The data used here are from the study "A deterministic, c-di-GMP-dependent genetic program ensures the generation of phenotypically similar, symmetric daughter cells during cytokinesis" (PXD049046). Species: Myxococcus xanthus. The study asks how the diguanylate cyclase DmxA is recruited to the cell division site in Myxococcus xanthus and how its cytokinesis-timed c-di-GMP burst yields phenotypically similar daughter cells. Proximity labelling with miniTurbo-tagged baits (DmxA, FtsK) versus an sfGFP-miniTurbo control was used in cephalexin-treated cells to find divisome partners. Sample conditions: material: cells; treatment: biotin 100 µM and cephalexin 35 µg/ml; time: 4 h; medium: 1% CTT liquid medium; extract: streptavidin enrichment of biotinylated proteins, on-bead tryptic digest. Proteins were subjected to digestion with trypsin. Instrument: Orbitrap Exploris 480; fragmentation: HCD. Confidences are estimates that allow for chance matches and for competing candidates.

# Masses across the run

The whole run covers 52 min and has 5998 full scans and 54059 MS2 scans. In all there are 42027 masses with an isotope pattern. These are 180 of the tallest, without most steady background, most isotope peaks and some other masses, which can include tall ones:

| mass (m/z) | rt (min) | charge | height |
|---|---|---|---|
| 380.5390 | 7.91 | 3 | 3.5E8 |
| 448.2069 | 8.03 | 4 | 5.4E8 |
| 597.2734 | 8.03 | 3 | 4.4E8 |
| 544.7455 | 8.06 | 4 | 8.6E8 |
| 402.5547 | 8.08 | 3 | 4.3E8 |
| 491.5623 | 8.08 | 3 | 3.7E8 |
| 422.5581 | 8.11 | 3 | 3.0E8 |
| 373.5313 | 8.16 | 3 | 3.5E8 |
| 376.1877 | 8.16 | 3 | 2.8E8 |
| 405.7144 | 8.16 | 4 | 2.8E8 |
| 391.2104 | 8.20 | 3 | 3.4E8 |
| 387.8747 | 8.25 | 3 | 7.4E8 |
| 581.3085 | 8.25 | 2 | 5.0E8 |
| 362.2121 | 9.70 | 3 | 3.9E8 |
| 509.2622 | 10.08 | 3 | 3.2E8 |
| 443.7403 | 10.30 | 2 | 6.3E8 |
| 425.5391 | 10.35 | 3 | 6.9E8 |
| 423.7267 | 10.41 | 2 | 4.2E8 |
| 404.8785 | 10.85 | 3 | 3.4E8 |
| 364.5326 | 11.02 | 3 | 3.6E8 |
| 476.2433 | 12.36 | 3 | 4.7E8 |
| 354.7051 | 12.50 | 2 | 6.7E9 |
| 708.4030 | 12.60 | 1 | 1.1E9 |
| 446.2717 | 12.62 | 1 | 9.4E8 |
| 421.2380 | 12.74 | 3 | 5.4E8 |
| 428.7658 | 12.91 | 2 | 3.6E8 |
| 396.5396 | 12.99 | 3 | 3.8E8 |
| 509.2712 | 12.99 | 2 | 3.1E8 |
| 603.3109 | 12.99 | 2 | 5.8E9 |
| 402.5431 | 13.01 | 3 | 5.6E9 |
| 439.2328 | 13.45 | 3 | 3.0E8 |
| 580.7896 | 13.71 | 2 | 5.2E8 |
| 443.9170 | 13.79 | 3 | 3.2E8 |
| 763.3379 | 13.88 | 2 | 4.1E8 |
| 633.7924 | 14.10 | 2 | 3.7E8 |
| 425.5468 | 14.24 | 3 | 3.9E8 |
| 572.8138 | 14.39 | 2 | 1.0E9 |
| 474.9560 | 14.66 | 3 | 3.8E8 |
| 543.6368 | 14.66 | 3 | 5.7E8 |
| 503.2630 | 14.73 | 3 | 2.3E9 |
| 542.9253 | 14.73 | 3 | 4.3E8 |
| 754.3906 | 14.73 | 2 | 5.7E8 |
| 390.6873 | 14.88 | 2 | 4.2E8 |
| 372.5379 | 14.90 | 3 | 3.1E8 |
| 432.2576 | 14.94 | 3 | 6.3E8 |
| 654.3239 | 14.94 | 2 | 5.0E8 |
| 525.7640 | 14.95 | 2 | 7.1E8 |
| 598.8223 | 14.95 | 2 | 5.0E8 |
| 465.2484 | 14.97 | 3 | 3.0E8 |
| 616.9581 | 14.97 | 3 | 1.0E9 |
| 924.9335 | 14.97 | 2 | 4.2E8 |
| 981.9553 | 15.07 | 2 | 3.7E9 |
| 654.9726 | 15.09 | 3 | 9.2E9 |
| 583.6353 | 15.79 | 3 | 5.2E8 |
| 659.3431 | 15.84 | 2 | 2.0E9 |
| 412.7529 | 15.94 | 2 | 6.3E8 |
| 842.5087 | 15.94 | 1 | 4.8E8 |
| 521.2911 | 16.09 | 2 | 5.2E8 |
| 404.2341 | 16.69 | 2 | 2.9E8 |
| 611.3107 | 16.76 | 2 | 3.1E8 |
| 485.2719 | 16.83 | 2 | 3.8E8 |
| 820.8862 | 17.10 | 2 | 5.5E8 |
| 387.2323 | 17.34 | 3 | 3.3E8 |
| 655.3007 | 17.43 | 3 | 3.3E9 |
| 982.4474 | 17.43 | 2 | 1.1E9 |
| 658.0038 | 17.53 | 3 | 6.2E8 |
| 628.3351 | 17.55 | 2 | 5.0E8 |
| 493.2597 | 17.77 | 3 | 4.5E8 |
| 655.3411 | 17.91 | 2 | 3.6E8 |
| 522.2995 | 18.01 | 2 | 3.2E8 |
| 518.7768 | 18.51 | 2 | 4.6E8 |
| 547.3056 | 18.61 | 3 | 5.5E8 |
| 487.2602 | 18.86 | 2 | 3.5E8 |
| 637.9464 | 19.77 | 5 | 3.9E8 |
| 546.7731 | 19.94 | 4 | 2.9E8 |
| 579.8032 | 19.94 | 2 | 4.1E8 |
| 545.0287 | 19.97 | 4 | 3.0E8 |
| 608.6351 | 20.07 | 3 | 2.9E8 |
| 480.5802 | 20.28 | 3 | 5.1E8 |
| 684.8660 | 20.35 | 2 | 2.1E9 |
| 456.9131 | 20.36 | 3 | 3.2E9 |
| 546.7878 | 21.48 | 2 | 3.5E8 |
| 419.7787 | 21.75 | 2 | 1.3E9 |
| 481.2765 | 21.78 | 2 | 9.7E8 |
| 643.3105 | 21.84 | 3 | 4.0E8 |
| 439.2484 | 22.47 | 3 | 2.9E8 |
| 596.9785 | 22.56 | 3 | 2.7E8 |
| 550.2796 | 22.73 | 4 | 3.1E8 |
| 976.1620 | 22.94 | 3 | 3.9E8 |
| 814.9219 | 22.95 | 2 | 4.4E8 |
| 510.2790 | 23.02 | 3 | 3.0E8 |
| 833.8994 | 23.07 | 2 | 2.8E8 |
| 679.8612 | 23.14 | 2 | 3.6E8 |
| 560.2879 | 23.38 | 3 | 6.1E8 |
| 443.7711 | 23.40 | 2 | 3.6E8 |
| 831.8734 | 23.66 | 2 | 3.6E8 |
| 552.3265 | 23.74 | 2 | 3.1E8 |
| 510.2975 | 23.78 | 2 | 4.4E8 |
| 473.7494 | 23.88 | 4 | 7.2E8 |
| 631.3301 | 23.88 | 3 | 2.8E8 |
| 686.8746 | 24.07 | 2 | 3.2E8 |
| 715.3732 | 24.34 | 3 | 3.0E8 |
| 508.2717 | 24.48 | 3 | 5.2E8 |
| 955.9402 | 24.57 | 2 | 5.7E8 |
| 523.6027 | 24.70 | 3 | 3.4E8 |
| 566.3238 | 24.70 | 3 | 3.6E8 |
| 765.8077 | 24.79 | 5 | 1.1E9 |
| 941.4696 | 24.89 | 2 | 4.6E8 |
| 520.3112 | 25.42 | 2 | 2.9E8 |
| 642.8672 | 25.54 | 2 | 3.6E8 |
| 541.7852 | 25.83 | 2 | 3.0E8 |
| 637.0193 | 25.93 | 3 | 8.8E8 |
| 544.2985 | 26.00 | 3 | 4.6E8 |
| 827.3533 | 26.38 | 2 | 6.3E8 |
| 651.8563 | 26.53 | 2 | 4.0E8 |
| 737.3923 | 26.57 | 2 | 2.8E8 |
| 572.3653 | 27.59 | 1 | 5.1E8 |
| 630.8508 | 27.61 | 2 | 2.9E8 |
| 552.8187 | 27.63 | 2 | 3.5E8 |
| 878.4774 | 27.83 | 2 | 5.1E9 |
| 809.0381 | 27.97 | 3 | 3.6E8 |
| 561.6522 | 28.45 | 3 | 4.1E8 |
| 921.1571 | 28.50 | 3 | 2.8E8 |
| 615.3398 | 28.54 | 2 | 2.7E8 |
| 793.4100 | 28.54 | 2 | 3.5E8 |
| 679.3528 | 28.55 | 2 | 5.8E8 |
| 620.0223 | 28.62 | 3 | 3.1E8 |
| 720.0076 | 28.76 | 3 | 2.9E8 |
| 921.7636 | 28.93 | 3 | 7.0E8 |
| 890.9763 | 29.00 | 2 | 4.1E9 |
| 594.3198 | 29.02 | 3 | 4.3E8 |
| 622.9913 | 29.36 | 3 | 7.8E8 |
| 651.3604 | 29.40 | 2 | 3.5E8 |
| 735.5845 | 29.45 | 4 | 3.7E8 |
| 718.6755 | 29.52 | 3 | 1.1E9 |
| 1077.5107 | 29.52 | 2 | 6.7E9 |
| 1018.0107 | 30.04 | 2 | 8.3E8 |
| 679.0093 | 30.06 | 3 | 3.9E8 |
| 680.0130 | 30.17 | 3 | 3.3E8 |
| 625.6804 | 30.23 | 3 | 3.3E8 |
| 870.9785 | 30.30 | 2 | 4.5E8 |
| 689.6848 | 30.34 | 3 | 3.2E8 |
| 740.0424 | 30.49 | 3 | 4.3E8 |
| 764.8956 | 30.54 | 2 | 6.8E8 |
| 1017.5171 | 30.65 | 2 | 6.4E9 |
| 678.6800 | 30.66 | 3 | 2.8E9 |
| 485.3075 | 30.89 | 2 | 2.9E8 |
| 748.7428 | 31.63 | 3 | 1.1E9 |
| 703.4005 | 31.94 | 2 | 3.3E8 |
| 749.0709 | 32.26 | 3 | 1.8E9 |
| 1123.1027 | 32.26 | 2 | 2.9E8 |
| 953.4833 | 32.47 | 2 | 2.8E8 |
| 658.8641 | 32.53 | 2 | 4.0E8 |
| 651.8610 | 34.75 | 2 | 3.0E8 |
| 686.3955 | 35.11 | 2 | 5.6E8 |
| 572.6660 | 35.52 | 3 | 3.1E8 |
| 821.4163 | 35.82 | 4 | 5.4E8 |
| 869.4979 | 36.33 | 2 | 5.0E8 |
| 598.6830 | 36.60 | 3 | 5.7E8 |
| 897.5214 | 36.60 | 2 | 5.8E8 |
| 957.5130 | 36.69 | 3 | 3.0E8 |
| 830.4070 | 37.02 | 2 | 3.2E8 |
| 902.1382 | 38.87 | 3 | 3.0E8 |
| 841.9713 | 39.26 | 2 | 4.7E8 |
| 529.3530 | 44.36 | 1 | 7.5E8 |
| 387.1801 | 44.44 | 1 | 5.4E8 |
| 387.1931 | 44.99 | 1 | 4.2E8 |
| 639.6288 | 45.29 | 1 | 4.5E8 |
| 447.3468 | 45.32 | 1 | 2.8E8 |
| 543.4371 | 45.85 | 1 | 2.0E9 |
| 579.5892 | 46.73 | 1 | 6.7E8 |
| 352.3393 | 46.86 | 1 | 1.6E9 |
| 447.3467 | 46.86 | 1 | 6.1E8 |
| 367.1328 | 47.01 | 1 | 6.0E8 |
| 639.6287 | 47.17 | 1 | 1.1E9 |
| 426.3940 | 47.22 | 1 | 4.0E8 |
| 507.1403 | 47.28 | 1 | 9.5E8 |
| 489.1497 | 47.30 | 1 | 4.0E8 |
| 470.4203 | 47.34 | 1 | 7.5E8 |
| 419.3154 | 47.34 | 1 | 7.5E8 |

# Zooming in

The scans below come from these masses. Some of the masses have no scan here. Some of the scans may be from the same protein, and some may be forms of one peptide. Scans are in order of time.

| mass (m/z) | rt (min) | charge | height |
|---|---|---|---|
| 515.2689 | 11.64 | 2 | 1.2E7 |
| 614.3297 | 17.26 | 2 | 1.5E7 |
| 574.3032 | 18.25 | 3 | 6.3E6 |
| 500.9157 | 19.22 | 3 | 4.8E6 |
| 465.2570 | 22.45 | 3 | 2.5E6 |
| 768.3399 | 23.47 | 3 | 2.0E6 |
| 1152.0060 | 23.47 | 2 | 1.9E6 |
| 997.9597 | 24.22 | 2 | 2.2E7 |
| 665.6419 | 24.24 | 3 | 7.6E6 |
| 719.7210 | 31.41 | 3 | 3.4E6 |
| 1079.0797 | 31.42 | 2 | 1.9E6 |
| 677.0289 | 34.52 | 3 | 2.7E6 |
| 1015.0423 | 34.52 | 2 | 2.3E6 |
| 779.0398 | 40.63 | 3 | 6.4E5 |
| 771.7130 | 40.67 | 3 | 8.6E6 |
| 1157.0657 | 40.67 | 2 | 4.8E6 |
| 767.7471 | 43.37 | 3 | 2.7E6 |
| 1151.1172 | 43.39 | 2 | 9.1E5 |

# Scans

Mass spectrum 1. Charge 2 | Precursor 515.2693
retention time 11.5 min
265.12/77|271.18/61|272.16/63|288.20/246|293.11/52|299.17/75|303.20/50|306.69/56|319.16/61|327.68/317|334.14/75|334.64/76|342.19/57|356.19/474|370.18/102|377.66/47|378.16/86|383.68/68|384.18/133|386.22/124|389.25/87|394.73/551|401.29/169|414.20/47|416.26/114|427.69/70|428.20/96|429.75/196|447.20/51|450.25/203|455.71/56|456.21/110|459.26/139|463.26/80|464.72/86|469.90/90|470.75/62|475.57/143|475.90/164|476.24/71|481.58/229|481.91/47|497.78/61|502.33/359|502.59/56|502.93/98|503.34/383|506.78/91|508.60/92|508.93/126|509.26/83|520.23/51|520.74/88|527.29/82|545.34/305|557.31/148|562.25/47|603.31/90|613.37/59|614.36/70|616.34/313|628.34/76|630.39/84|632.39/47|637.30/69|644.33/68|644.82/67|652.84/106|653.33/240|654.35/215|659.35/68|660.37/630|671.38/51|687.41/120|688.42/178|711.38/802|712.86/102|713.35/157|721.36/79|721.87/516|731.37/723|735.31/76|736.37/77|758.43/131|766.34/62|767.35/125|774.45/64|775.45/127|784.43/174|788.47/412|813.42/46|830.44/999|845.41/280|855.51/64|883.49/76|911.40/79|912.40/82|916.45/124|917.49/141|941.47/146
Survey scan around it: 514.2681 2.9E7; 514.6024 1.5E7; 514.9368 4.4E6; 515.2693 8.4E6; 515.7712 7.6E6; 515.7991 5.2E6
Shortlist:
- LAGNADEAIR 0.70
- LANGADEAIR 0.10
The order of two neighbouring residues is in doubt.
Protein: ABC-three component systems C-terminal domain-containing protein (MXAN_1904, Q1DB24), if the peptide is right
What each peak is for the first candidate: 356.19 -> b(4)+ | 845.41 -> y(8)+ | 288.20 -> y(2)+ | 916.45 -> y(9)+ | 603.31 -> y(5)+ | 271.18 -> y(2)-NH3+
Probable second peptide in the scan: VHRDEESGQTIIR, 3+, precursor 513.93. Ions: 401.29 -> y(3)+ | 502.33 -> y(4)+ | 630.39 -> y(5)+ | 637.30 -> b(5)+ | 687.41 -> y(6)+ | 766.34 -> b(6)+ | 774.45 -> y(7)+

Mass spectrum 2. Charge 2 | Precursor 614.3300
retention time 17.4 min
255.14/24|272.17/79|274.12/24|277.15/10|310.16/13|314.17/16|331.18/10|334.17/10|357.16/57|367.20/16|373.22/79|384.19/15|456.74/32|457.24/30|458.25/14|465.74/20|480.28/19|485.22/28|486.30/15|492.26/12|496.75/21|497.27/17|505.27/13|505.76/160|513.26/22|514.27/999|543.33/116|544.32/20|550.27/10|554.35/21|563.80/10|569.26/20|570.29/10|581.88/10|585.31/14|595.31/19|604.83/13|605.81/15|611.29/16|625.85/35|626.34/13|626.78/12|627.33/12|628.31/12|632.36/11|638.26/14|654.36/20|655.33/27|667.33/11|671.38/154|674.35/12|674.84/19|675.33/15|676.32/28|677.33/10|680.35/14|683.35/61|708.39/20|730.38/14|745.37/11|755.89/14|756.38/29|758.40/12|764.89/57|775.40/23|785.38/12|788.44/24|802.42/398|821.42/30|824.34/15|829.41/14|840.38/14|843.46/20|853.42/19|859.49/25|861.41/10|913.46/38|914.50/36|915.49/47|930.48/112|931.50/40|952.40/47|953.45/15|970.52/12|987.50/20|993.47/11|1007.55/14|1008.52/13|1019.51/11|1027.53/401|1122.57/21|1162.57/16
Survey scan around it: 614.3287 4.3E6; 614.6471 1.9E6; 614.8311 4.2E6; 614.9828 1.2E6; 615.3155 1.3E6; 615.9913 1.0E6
Shortlist:
- TVPQMQGITPR 0.99
Protein: Cyclic nucleotide-binding domain protein (MXAN_6249, Q1CYZ5)
What each peak is: 514.27 -> y(9)++ | 1027.53 -> y(9)+ | 802.42 -> y(7)+ | 505.76 -> y(9)-NH3++ | 671.38 -> y(6)+ | 543.33 -> y(5)+ | 930.48 -> y(8)+ | 272.17 -> y(2)+ | 373.22 -> y(3)+ | 357.16 -> int(PQM) | 456.74 -> y(8)-H2O++ | 457.24 -> y(8)-NH3++ | 485.22 -> int(PQMQ) | 655.33 -> int(PQMQGI) | 255.14 -> y(2)-NH3+ | 654.36 -> y(6)-NH3+ | 465.74 -> y(8)++ | 486.30 -> y(4)+ | 605.81 -> p-NH3++ | 505.27 -> y(9)-H2O++ | 667.33 -> b(6)-H2O+ | 563.80 -> y(10)++

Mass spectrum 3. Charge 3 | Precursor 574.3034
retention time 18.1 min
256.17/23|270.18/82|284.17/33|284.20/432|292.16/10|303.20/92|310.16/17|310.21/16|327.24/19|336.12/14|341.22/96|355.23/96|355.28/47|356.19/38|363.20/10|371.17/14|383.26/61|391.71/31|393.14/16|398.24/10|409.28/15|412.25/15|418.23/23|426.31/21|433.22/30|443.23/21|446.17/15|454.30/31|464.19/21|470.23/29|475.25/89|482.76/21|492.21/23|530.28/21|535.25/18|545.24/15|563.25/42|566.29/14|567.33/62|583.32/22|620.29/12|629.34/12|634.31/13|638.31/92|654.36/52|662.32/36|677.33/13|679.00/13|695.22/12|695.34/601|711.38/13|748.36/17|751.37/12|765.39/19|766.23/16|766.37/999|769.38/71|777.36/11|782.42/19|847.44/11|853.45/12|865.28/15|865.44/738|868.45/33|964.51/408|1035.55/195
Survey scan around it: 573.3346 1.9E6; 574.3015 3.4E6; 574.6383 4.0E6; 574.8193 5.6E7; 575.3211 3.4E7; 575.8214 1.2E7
Shortlist:
- NQQVIQAAVDSPPTPR 0.90
Protein: ABC-three component systems C-terminal domain-containing protein (MXAN_1904, Q1DB24)
What each peak is: 769.38 -> y(7)+ | 567.33 -> y(5)+ | 654.36 -> y(6)+ | 356.19 -> y(3)-NH3+ | 284.17 -> y(5)++ | 868.45 -> y(8)+ | 583.32 -> b(5)+ | 765.39 -> b(7)-NH3+ | 782.42 -> b(7)+ | 371.17 -> b(3)+ | 566.29 -> b(5)-NH3+ | 711.38 -> b(6)+ | 853.45 -> b(8)+ | 751.37 -> y(7)-H2O+
Probable second peptide in the scan: IAVVAGYGDVGK, 2+, precursor 574.82. Ions: 284.20 -> b(3)+ | 303.20 -> y(3)+ | 383.26 -> b(4)+ | 418.23 -> y(4)+ | 454.30 -> b(5)+ | 475.25 -> y(5)+ | 638.31 -> y(6)+ | 695.34 -> y(7)+ | 766.37 -> y(8)+ | 865.44 -> y(9)+ | 964.51 -> y(10)+ | 1035.55 -> y(11)+

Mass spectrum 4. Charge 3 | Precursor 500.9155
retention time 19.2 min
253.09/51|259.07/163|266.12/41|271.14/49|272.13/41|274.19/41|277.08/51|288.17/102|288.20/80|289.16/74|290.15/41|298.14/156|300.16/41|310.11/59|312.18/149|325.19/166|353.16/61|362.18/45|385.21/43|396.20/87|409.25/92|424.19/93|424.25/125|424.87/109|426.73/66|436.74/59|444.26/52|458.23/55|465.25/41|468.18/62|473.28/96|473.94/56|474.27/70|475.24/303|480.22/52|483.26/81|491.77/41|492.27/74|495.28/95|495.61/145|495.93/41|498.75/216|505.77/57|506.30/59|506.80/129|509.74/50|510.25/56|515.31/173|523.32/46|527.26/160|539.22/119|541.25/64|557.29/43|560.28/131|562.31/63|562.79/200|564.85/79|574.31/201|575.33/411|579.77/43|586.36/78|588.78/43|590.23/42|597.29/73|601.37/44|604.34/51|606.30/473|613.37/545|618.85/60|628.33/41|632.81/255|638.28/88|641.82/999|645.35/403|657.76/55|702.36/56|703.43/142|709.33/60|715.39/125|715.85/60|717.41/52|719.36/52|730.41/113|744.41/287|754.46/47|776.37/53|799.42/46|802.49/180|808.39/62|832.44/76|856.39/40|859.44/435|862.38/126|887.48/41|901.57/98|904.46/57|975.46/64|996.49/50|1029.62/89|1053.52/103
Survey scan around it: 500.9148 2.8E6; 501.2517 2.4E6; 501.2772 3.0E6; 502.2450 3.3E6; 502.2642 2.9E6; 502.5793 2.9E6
Shortlist:
- AFASAGHDVAVWNR 0.99
Protein: NADP oxidoreductase, coenzyme F420-dependent (MXAN_2154, Q1DAE6)
What each peak is: 641.82 -> y(12)++ | 606.30 -> y(11)++ | 859.44 -> y(7)+ | 645.35 -> y(5)+ | 475.24 -> y(3)+ | 744.41 -> y(6)+ | 632.81 -> y(12)-H2O++ | 498.75 -> y(8)++ | 574.31 -> y(4)+ | 562.79 -> y(10)++ | 527.26 -> y(9)++ | 1053.52 -> y(9)+ | 289.16 -> y(2)+ | 597.29 -> y(11)-H2O++ | 353.16 -> int(SAGH) | 310.11 -> int(GHD) | 385.21 -> int(DVAV) | 266.12 -> int(AGH) | 272.13 -> y(2)-NH3+ | 290.15 -> b(3)+ | 856.39 -> b(9)+

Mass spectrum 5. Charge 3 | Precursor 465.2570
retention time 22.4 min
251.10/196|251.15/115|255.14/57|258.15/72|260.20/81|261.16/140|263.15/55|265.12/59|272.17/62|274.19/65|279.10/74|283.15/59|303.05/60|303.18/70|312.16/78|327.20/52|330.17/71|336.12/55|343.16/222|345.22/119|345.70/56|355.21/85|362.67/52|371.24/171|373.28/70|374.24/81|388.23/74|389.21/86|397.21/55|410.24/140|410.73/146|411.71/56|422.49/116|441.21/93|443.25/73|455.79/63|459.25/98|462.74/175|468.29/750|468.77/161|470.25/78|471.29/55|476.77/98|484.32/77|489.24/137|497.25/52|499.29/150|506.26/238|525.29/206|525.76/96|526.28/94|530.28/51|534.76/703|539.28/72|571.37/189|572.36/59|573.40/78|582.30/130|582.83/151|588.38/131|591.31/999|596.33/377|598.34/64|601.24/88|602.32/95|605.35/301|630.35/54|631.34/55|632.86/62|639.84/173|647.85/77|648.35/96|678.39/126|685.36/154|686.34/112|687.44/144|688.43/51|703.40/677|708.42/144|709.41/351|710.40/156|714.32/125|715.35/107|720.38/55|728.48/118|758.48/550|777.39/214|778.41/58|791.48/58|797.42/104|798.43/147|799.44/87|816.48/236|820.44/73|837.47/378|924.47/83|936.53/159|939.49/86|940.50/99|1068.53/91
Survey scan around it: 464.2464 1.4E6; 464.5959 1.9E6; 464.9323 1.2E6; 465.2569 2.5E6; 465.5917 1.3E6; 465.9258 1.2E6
Shortlist:
- VLLGSFGDHPPVR 0.99
Protein: Probable potassium transport system protein Kup (kup, Q1DFF8)
What each peak is: 591.31 -> y(11)++ | 468.29 -> y(4)+ | 534.76 -> y(10)++ | 605.35 -> y(5)+ | 506.26 -> y(9)++ | 777.39 -> y(7)+ | 462.74 -> y(8)++ | 371.24 -> y(3)+ | 582.30 -> y(11)-H2O++ | 525.76 -> y(10)-H2O++ | 648.35 -> y(12)++ isotope | 1068.53 -> y(10)+ | 389.21 -> y(7)++ | 924.47 -> y(8)+ | 647.85 -> y(12)++ | 258.15 -> int(LGS) | 303.18 -> y(5)++ | 274.19 -> y(2)+ | 720.38 -> y(6)+ | 497.25 -> y(9)-H2O++

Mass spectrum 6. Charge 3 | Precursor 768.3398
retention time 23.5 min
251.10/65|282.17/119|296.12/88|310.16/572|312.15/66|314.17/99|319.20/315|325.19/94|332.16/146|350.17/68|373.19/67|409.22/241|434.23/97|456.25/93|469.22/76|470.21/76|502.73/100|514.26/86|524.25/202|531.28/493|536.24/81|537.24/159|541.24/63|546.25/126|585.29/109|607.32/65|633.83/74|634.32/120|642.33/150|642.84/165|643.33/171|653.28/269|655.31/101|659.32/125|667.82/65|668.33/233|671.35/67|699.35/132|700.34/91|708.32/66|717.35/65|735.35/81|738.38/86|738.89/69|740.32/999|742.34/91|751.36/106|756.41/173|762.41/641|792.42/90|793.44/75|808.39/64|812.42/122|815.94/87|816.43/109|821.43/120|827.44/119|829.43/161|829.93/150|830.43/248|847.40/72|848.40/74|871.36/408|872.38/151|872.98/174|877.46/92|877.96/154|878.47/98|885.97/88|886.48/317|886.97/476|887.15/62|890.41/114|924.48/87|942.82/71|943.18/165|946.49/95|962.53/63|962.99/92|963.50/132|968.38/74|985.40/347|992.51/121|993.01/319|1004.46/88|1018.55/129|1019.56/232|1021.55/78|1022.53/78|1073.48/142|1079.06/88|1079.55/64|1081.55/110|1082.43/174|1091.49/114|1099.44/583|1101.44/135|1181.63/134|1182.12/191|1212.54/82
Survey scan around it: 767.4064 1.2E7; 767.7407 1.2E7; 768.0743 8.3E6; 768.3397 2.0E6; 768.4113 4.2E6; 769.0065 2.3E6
Shortlist:
- VSYADK(bio)NSLNNMSEDYAR 0.90
Protein: ABC-three component systems C-terminal domain-containing protein (MXAN_1904, Q1DB24)
What each peak is: 740.32 -> y(6)+ | 1099.44 -> y(9)+ | 871.36 -> y(7)+ | 985.40 -> y(8)+ | 653.28 -> y(5)+ | 409.22 -> y(3)+ | 524.25 -> y(4)+ | 1082.43 -> y(9)-NH3+ | 537.24 -> b(8)-H2O++ | 332.16 -> b(3)-H2O+ | 1073.48 -> b(8)-H2O+ | 546.25 -> b(8)++ | 1091.49 -> b(8)+ | 890.41 -> b(6)+ | 502.73 -> b(7)++ | 1004.46 -> b(7)+ | 1212.54 -> y(10)+ | 536.24 -> b(5)+ | 968.38 -> y(8)-NH3+ | 350.17 -> b(3)+ | 708.32 -> b(11)-NH3++ | 541.24 -> int(ADK(bio))

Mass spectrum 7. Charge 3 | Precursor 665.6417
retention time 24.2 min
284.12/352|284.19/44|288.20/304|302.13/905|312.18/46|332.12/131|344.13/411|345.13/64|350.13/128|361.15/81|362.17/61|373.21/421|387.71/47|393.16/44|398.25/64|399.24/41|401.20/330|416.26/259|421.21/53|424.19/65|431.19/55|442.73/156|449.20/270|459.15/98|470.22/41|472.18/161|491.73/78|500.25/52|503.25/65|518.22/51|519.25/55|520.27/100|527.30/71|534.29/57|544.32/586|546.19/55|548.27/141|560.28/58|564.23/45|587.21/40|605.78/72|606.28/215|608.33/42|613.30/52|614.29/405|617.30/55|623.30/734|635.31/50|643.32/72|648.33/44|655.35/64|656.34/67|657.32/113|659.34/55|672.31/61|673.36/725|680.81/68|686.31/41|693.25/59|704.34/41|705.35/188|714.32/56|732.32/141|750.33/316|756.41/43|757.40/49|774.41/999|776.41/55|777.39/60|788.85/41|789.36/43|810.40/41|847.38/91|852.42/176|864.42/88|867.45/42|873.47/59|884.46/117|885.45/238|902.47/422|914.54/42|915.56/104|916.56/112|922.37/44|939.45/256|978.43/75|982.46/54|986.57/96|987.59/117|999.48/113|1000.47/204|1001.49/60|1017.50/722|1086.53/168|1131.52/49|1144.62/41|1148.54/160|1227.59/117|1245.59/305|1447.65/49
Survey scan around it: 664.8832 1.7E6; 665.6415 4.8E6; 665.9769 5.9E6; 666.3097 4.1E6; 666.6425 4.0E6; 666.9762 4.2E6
Shortlist:
- VSDVFSDPMDQTEQQLR 0.99
Protein: Cyclic nucleotide-binding domain protein (MXAN_6249, Q1CYZ5)
What each peak is: 774.41 -> y(6)+ | 302.13 -> b(3)+ | 623.30 -> y(10)++ | 673.36 -> y(5)+ | 1017.50 -> y(8)+ | 544.32 -> y(4)+ | 902.47 -> y(7)+ | 373.21 -> a(4)+ | 344.13 -> int(DPM) | 614.29 -> y(10)-H2O++ | 284.12 -> b(3)-H2O+ | 401.20 -> b(4)+ | 750.33 -> b(7)+ | 1245.59 -> y(10)+ | 288.20 -> y(2)+ | 449.20 -> int(SDVF) | 416.26 -> y(3)+ | 885.45 -> y(7)-NH3+ | 1000.47 -> y(8)-NH3+ | 472.18 -> int(PMDQ) | 1148.54 -> y(9)+ | 442.73 -> y(7)-H2O++ | 548.27 -> b(5)+ | 732.32 -> b(7)-H2O+ | 332.12 -> int(FSD-H2O) | 350.13 -> int(FSD) | 884.46 -> y(7)-H2O+ | 999.48 -> y(8)-H2O+ | 520.27 -> a(5)+ | 459.15 -> int(DPMD) | 847.38 -> b(8)+ | 978.43 -> b(9)+ | 527.30 -> y(4)-NH3+ | 680.81 -> y(11)++ | 655.35 -> y(5)-H2O+ | 398.25 -> y(3)-H2O+ | 362.17 -> int(DVF) | 617.30 -> b(6)-H2O+ | 500.25 -> y(8)-H2O++ | 635.31 -> b(6)+ | 1447.65 -> y(12)+ | 387.71 -> y(6)++ | 756.41 -> y(6)-H2O+

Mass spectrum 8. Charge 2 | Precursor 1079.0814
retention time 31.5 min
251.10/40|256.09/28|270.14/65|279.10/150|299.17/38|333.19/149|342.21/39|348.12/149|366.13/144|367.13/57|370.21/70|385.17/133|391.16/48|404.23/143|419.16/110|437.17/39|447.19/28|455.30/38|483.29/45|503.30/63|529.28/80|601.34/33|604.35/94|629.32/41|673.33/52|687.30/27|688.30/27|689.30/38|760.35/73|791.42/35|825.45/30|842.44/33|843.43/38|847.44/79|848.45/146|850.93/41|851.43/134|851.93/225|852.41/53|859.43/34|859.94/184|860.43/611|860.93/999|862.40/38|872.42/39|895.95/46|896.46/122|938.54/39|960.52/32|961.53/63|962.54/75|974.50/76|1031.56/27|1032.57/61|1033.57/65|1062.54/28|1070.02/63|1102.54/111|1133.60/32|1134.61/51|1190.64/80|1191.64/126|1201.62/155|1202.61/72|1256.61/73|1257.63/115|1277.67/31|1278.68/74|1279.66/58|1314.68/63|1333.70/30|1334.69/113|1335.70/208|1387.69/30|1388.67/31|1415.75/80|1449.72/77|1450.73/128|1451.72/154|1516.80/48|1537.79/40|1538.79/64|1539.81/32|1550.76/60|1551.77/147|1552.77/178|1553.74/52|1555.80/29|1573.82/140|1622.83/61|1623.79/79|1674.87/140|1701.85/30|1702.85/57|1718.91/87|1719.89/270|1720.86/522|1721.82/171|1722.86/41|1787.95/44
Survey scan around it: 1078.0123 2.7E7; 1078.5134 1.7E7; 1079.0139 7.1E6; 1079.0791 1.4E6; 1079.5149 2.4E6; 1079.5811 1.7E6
Shortlist:
- GVAAALTGTTLVQLTSGSPADAR 0.90
Protein: NADP oxidoreductase, coenzyme F420-dependent (MXAN_2154, Q1DAE6)
What each peak is: 1201.62 -> y(12)+ | 1674.87 -> y(17)+ | 1573.82 -> y(16)+ | 1102.54 -> y(11)+ | 1415.75 -> y(14)+ | 529.28 -> y(5)+ | 974.50 -> y(10)+ | 760.35 -> y(8)+ | 370.21 -> b(5)+ | 673.33 -> y(7)+ | 1516.80 -> y(15)+ | 483.29 -> b(6)+ | 1787.95 -> y(18)+ | 342.21 -> a(5)+ | 938.54 -> b(11)-H2O+ | 299.17 -> b(4)+ | 455.30 -> a(6)+ | 825.45 -> b(10)-H2O+ | 1555.80 -> y(16)-H2O+
Probable second peptide in the scan: YDSAPATDGSGTALGWTVAWK, 2+, precursor 1077.51. Ions: 279.10 -> b(2)+ | 333.19 -> y(2)+ | 366.13 -> b(3)+ | 404.23 -> y(3)+ | 437.17 -> b(4)+ | 503.30 -> y(4)+ | 604.35 -> y(5)+ | 847.44 -> y(7)+ | 1031.56 -> y(9)+

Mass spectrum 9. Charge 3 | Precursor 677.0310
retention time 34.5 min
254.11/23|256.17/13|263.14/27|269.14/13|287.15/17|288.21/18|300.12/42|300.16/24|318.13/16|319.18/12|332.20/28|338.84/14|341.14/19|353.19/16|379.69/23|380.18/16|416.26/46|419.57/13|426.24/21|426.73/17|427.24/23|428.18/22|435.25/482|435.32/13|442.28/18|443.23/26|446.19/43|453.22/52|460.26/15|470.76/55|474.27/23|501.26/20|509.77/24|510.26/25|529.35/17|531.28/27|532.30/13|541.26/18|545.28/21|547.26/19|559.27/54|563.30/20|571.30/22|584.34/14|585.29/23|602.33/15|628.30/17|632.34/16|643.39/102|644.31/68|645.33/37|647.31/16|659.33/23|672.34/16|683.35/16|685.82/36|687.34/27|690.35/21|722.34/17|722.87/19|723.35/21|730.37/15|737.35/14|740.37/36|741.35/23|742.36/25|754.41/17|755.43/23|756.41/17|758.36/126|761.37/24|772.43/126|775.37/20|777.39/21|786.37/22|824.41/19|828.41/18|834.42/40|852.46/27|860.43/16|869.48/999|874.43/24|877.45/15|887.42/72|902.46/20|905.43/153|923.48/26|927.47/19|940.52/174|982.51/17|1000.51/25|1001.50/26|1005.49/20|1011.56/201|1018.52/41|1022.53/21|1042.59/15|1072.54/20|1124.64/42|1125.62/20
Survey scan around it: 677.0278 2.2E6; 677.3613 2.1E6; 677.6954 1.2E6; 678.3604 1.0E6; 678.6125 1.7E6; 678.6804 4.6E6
Shortlist:
- DTTQIQAFLAAPENLQLR 0.99
Protein: ABC-three component systems C-terminal domain-containing protein (MXAN_1904, Q1DB24)
What each peak is: 869.48 -> y(7)+ | 435.25 -> y(7)++ | 1011.56 -> y(9)+ | 940.52 -> y(8)+ | 905.43 -> b(8)+ | 772.43 -> y(6)+ | 758.36 -> b(7)+ | 643.39 -> y(5)+ | 887.42 -> b(8)-H2O+ | 470.76 -> y(8)++ | 559.27 -> b(5)+ | 416.26 -> y(3)+ | 446.19 -> b(4)+ | 300.12 -> b(3)-H2O+ | 1124.64 -> y(10)+ | 1018.52 -> b(9)+ | 740.37 -> b(7)-H2O+ | 332.20 -> int(AFL) | 852.46 -> y(7)-NH3+ | 687.34 -> b(6)+ | 1001.50 -> b(9)-NH3+ | 1000.51 -> b(9)-H2O+ | 659.33 -> a(6)+ | 741.35 -> b(7)-NH3+ | 428.18 -> b(4)-H2O+ | 426.24 -> y(7)-H2O++ | 1072.54 -> b(10)-NH3+ | 341.14 -> int(PEN) | 541.26 -> b(5)-H2O+ | 288.21 -> y(2)+ | 426.73 -> y(7)-NH3++ | 529.35 -> y(4)+ | 318.13 -> b(3)+ | 877.45 -> a(8)+ | 730.37 -> a(7)+ | 460.26 -> int(IQAF)

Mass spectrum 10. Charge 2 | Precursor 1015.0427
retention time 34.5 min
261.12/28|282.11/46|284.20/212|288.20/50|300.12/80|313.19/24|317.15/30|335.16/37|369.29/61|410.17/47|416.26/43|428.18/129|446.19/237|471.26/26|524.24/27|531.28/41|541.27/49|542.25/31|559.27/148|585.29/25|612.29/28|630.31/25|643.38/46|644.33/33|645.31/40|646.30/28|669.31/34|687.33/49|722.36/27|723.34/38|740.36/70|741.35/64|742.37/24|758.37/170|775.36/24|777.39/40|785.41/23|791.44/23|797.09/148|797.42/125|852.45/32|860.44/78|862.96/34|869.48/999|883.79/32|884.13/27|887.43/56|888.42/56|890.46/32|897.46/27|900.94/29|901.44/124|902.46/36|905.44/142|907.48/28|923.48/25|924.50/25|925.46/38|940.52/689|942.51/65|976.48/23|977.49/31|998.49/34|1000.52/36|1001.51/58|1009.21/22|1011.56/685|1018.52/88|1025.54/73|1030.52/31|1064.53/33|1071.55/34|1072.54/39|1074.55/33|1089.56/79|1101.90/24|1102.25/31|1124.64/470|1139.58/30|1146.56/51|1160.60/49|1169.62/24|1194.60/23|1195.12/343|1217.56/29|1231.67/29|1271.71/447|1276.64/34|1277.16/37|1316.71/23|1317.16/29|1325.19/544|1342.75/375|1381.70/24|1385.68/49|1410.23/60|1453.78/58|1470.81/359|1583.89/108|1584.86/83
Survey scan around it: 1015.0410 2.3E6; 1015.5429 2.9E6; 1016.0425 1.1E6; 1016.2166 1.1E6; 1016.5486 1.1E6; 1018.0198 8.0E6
Same neutral mass as scan 9, in a different charge state and at about the same time. Recurring here: scan 9's b(8)+, b(9)+, y(2)+, y(3)+, y(7)+, y(8)+, y(9)+ and y(10)+.
Shortlist:
- DTTQIQAFLAAPENLQLR 0.99
Protein: ABC-three component systems C-terminal domain-containing protein (MXAN_1904, Q1DB24)
What each peak is: 869.48 -> y(7)+ | 940.52 -> y(8)+ | 1011.56 -> y(9)+ | 1124.64 -> y(10)+ | 1271.71 -> y(11)+ | 1342.75 -> y(12)+ | 1470.81 -> y(13)+ | 446.19 -> b(4)+ | 758.37 -> b(7)+ | 559.27 -> b(5)+ | 905.44 -> b(8)+ | 428.18 -> b(4)-H2O+ | 1583.89 -> y(14)+ | 1018.52 -> b(9)+ | 300.12 -> b(3)-H2O+ | 1089.56 -> b(10)+ | 740.36 -> b(7)-H2O+ | 1453.78 -> y(13)-NH3+ | 887.43 -> b(8)-H2O+ | 288.20 -> y(2)+ | 541.27 -> b(5)-H2O+ | 687.33 -> b(6)+ | 1160.60 -> b(11)+ | 416.26 -> y(3)+ | 531.28 -> a(5)+ | 1071.55 -> b(10)-H2O+ | 542.25 -> b(5)-NH3+ | 471.26 -> int(TQIQ) | 313.19 -> int(IQA)

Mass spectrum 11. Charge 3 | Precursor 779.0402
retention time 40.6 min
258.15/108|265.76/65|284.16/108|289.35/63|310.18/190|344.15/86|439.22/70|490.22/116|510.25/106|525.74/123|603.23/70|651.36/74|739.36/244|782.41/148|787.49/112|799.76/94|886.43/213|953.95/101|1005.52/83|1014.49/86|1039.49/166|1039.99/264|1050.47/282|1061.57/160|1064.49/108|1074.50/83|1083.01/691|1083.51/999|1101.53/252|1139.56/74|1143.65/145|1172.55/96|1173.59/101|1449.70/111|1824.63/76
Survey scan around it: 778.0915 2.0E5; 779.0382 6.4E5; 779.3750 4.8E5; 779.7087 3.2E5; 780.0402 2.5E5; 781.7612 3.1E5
Shortlist:
- GLSGDDEVIAALASQFTQAEYK plus a sodium ion in place of a proton (+21.982 Da), site not determined 0.90
Protein: Cyclic nucleotide-binding domain protein (MXAN_6249, Q1CYZ5)
What each peak is: 1083.51 -> y(9)-H2O+ | 1083.01 -> y(20)++ | 1050.47 -> b(11)+ | 1039.99 -> y(19)++ isotope | 1101.53 -> y(9)+ | 739.36 -> y(6)+ | 886.43 -> y(7)+ | 310.18 -> y(2)+ | 1039.49 -> y(19)++ | 1449.70 -> b(15)+ | 258.15 -> b(3)+ | 510.25 -> y(4)+ | 1172.55 -> y(10)+ | 344.15 -> int(DEV) | 1014.49 -> y(8)+ | 1074.50 -> y(20)-NH3++ | 1139.56 -> y(21)++ | 439.22 -> y(3)+

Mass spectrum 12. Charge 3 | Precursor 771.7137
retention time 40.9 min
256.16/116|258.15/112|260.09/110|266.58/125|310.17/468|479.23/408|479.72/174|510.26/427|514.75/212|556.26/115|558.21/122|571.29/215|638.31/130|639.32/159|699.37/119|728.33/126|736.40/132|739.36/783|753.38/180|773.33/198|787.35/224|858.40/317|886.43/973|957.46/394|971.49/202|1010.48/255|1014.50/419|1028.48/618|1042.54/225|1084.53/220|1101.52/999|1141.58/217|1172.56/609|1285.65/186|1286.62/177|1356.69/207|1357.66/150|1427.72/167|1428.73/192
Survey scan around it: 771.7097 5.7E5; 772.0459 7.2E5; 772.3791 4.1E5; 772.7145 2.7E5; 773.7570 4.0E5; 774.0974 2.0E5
Compared with scan 11, the neutral mass is about 21.98 Da lighter. The peaks in common include that scan's b(3)+, y(2)+, y(4)+, y(6)+, y(8)+, y(9)+ and y(10)+. Shifted by that mass: that scan's b(11)+ to 1028.48, b(15)+ to 1427.72.
Shortlist:
- GLSGDDEVIAALASQFTQAEYK 0.99
Protein: Cyclic nucleotide-binding domain protein (MXAN_6249, Q1CYZ5)
What each peak is: 1101.52 -> y(9)+ | 886.43 -> b(9)+ | 739.36 -> y(6)+ | 1028.48 -> b(11)+ | 1172.56 -> y(10)+ | 310.17 -> y(2)+ | 510.26 -> y(4)+ | 1014.50 -> y(8)+ | 957.46 -> b(10)+ | 1010.48 -> b(11)-H2O+ | 1141.58 -> b(12)+ | 1356.69 -> y(12)+ | 773.33 -> b(8)+ | 1428.73 -> b(15)+ isotope | 1285.65 -> y(11)+ | 1427.72 -> b(15)+ | 638.31 -> y(5)+ | 256.16 -> int(IAA) | 258.15 -> b(3)+

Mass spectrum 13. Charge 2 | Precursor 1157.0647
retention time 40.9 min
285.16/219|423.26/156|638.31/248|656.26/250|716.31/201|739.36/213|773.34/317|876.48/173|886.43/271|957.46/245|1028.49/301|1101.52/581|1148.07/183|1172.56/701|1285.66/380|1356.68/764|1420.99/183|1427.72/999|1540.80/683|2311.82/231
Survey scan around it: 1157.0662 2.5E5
Same neutral mass as scan 12, in a different charge state and at about the same time. Recurring here: that scan's b(11)+, b(15)+, y(5)+, y(6)+, y(9)+, y(10)+, y(11)+ and y(12)+.
Shortlist:
- GLSGDDEVIAALASQFTQAEYK 0.90
Protein: Cyclic nucleotide-binding domain protein (MXAN_6249, Q1CYZ5)
What each peak is: 1427.72 -> b(15)+ | 1356.68 -> y(12)+ | 1172.56 -> y(10)+ | 1540.80 -> y(14)+ | 1101.52 -> y(9)+ | 1285.66 -> y(11)+ | 773.34 -> b(8)+ | 1028.49 -> b(11)+ | 886.43 -> b(9)+ | 656.26 -> b(7)-H2O+ | 638.31 -> y(5)+ | 957.46 -> b(10)+ | 739.36 -> y(6)+ | 1148.07 -> p-H2O++

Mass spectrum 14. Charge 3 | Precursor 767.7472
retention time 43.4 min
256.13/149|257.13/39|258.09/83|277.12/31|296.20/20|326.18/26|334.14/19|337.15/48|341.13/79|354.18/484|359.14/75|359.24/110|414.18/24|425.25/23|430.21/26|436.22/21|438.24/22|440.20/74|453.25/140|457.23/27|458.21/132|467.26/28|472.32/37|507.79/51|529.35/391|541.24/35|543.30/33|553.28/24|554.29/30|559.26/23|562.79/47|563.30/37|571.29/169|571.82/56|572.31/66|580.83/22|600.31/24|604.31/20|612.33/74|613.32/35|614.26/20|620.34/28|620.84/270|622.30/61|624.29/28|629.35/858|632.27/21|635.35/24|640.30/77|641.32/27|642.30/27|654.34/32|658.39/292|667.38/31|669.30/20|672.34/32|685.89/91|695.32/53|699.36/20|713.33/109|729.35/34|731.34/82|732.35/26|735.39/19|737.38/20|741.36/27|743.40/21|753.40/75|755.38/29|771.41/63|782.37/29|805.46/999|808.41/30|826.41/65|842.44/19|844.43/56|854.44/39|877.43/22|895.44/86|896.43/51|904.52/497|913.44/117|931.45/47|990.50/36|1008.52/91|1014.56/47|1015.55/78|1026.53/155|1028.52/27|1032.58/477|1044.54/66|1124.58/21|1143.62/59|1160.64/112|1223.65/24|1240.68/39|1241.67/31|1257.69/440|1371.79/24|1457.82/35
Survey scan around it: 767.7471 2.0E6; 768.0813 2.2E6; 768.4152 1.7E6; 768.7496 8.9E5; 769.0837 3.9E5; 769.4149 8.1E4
Shortlist:
- ATTPC(cam)TVLSLPQQVFEGLIAR 0.99
Protein: Cyclic nucleotide-binding domain protein (MXAN_6249, Q1CYZ5)
What each peak is: 805.46 -> y(7)+ | 629.35 -> y(11)++ | 904.52 -> y(8)+ | 354.18 -> int(PQQ) | 1032.58 -> y(9)+ | 1257.69 -> y(11)+ | 529.35 -> y(5)+ | 658.39 -> y(6)+ | 620.84 -> y(11)-NH3++ | 571.29 -> int(PC(cam)TVL) | 1026.53 -> b(10)-H2O+ | 256.13 -> b(3)-H2O+ | 453.25 -> int(PQQV) | 458.21 -> int(PC(cam)TV) | 913.44 -> b(9)-H2O+ | 1160.64 -> y(10)+ | 359.24 -> y(3)+ | 713.33 -> b(7)-H2O+ | 685.89 -> y(12)++ | 258.09 -> int(PC(cam)) | 731.34 -> b(7)+ | 341.13 -> int(TPC(cam)-H2O) | 1015.55 -> y(9)-NH3+ | 359.14 -> int(TPC(cam)) | 1044.54 -> b(10)+ | 572.31 -> y(10)-NH3++ | 826.41 -> b(8)-H2O+ | 1143.62 -> y(10)-NH3+ | 571.82 -> y(10)-H2O++ | 844.43 -> b(8)+ | 507.79 -> y(9)-H2O++ | 931.45 -> b(9)+ | 1240.68 -> y(11)-NH3+ | 472.32 -> y(4)+ | 1457.82 -> y(13)+ | 729.35 -> int(PQQVFE) | 277.12 -> int(FE) | 620.34 -> y(11)-H2O++ | 467.26 -> int(LPQQ) | 600.31 -> int(PQQVF) | 580.83 -> y(10)++ | 632.27 -> b(6)+ | 614.26 -> b(6)-H2O+ | 334.14 -> int(FEG)

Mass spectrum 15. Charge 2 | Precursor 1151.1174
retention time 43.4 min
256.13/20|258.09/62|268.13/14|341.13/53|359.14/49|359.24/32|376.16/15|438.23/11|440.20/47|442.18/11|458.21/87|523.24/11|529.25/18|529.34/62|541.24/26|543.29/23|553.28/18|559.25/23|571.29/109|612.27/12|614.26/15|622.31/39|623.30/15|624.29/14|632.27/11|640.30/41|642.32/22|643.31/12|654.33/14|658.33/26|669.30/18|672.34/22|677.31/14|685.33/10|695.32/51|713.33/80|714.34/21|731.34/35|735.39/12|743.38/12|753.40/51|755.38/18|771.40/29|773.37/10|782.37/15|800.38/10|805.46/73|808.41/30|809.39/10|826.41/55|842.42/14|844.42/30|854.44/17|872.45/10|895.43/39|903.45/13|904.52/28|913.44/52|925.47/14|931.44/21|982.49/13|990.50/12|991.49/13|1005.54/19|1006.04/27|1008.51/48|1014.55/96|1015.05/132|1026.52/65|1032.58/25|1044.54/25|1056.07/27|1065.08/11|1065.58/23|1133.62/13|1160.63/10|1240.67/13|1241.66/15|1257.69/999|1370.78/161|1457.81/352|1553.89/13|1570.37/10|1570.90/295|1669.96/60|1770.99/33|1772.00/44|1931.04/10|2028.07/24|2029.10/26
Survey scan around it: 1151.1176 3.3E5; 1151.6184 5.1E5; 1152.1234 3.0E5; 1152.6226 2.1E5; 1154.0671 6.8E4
The same neutral mass as scan 14, in a different charge state and at about the same time. Shared peaks include scan 14's y(3)+, y(5)+, y(7)+, y(8)+, y(9)+, y(10)+, y(11)+ and y(13)+.
Shortlist:
- ATTPC(cam)TVLSLPQQVFEGLIAR 0.99
Protein: Cyclic nucleotide-binding domain protein (MXAN_6249, Q1CYZ5)
What each peak is: 1257.69 -> y(11)+ | 1457.81 -> y(13)+ | 1570.90 -> y(14)+ | 1370.78 -> y(12)+ | 1015.05 -> y(18)++ isotope | 571.29 -> int(PC(cam)TVL) | 1014.55 -> y(18)++ | 458.21 -> int(PC(cam)TV) | 713.33 -> b(7)-H2O+ | 805.46 -> y(7)+ | 1026.52 -> b(10)-H2O+ | 258.09 -> int(PC(cam)) | 529.34 -> y(5)+ | 1669.96 -> y(15)+ | 826.41 -> b(8)-H2O+ | 341.13 -> int(TPC(cam)-H2O) | 913.44 -> b(9)-H2O+ | 359.14 -> int(TPC(cam)) | 1772.00 -> y(16)+ isotope | 731.34 -> b(7)+ | 1770.99 -> y(16)+ | 359.24 -> y(3)+ | 844.42 -> b(8)+ | 904.52 -> y(8)+ | 1006.04 -> y(18)-NH3++ | 1056.07 -> y(19)-H2O++ | 1032.58 -> y(9)+ | 1044.54 -> b(10)+ | 2028.07 -> y(18)+ | 1065.58 -> y(19)++ isotope | 931.44 -> b(9)+ | 256.13 -> b(3)-H2O+ | 1005.54 -> y(18)-H2O++ | 614.26 -> b(6)-H2O+ | 1241.66 -> y(11)-NH3+ isotope | 1240.67 -> y(11)-NH3+ | 1065.08 -> y(19)++ | 632.27 -> b(6)+ | 1931.04 -> y(17)+ | 1160.63 -> y(10)+

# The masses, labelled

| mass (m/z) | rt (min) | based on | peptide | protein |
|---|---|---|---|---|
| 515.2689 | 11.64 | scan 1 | LAGNADEAIR (uncertain) | ABC-three component systems C-terminal domain-containing protein (Q1DB24), if the peptide is right |
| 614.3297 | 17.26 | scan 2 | TVPQMQGITPR | Cyclic nucleotide-binding domain protein (Q1CYZ5) |
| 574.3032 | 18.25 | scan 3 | NQQVIQAAVDSPPTPR | ABC-three component systems C-terminal domain-containing protein (Q1DB24) |
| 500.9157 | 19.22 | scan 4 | AFASAGHDVAVWNR | NADP oxidoreductase, coenzyme F420-dependent (Q1DAE6) |
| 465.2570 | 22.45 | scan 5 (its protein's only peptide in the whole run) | VLLGSFGDHPPVR | kup (rests on one peptide) |
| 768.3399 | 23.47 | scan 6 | VSYADK(bio)NSLNNMSEDYAR | ABC-three component systems C-terminal domain-containing protein (Q1DB24) |
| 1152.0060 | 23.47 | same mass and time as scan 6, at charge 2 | VSYADK(bio)NSLNNMSEDYAR | ABC-three component systems C-terminal domain-containing protein (Q1DB24) |
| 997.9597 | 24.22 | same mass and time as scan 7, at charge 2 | VSDVFSDPMDQTEQQLR | Cyclic nucleotide-binding domain protein (Q1CYZ5) |
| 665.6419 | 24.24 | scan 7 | VSDVFSDPMDQTEQQLR | Cyclic nucleotide-binding domain protein (Q1CYZ5) |
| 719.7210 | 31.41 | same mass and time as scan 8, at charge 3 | GVAAALTGTTLVQLTSGSPADAR | NADP oxidoreductase, coenzyme F420-dependent (Q1DAE6) |
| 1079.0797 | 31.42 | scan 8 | GVAAALTGTTLVQLTSGSPADAR | NADP oxidoreductase, coenzyme F420-dependent (Q1DAE6) |
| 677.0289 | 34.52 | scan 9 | DTTQIQAFLAAPENLQLR | ABC-three component systems C-terminal domain-containing protein (Q1DB24) |
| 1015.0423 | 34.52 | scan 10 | DTTQIQAFLAAPENLQLR | ABC-three component systems C-terminal domain-containing protein (Q1DB24) |
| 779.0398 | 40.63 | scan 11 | GLSGDDEVIAALASQFTQAEYK plus a sodium ion in place of a proton (+21.982 Da), site not determined | Cyclic nucleotide-binding domain protein (Q1CYZ5) |
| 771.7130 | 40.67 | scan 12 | GLSGDDEVIAALASQFTQAEYK | Cyclic nucleotide-binding domain protein (Q1CYZ5) |
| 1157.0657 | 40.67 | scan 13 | GLSGDDEVIAALASQFTQAEYK | Cyclic nucleotide-binding domain protein (Q1CYZ5) |
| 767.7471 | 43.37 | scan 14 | ATTPC(cam)TVLSLPQQVFEGLIAR | Cyclic nucleotide-binding domain protein (Q1CYZ5) |
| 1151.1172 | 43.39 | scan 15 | ATTPC(cam)TVLSLPQQVFEGLIAR | Cyclic nucleotide-binding domain protein (Q1CYZ5) |

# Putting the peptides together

- Scans 2, 7, 11, 12, 13, 14 and 15: 4 peptides of Cyclic nucleotide-binding domain protein (MXAN_6249, Q1CYZ5). These scans cover residues 30-40, 95-116, 180-200 and 268-284 of its 465 residues.
- Scans 3, 6, 9 and 10: 3 peptides of ABC-three component systems C-terminal domain-containing protein (MXAN_1904, Q1DB24). These scans cover residues 189-222 and 231-248 of its 320 residues. Scan 1 may belong here too.
- Scans 4 and 8: 2 peptides of NADP oxidoreductase, coenzyme F420-dependent (MXAN_2154, Q1DAE6). These scans cover residues 26-39 and 85-107 of its 295 residues.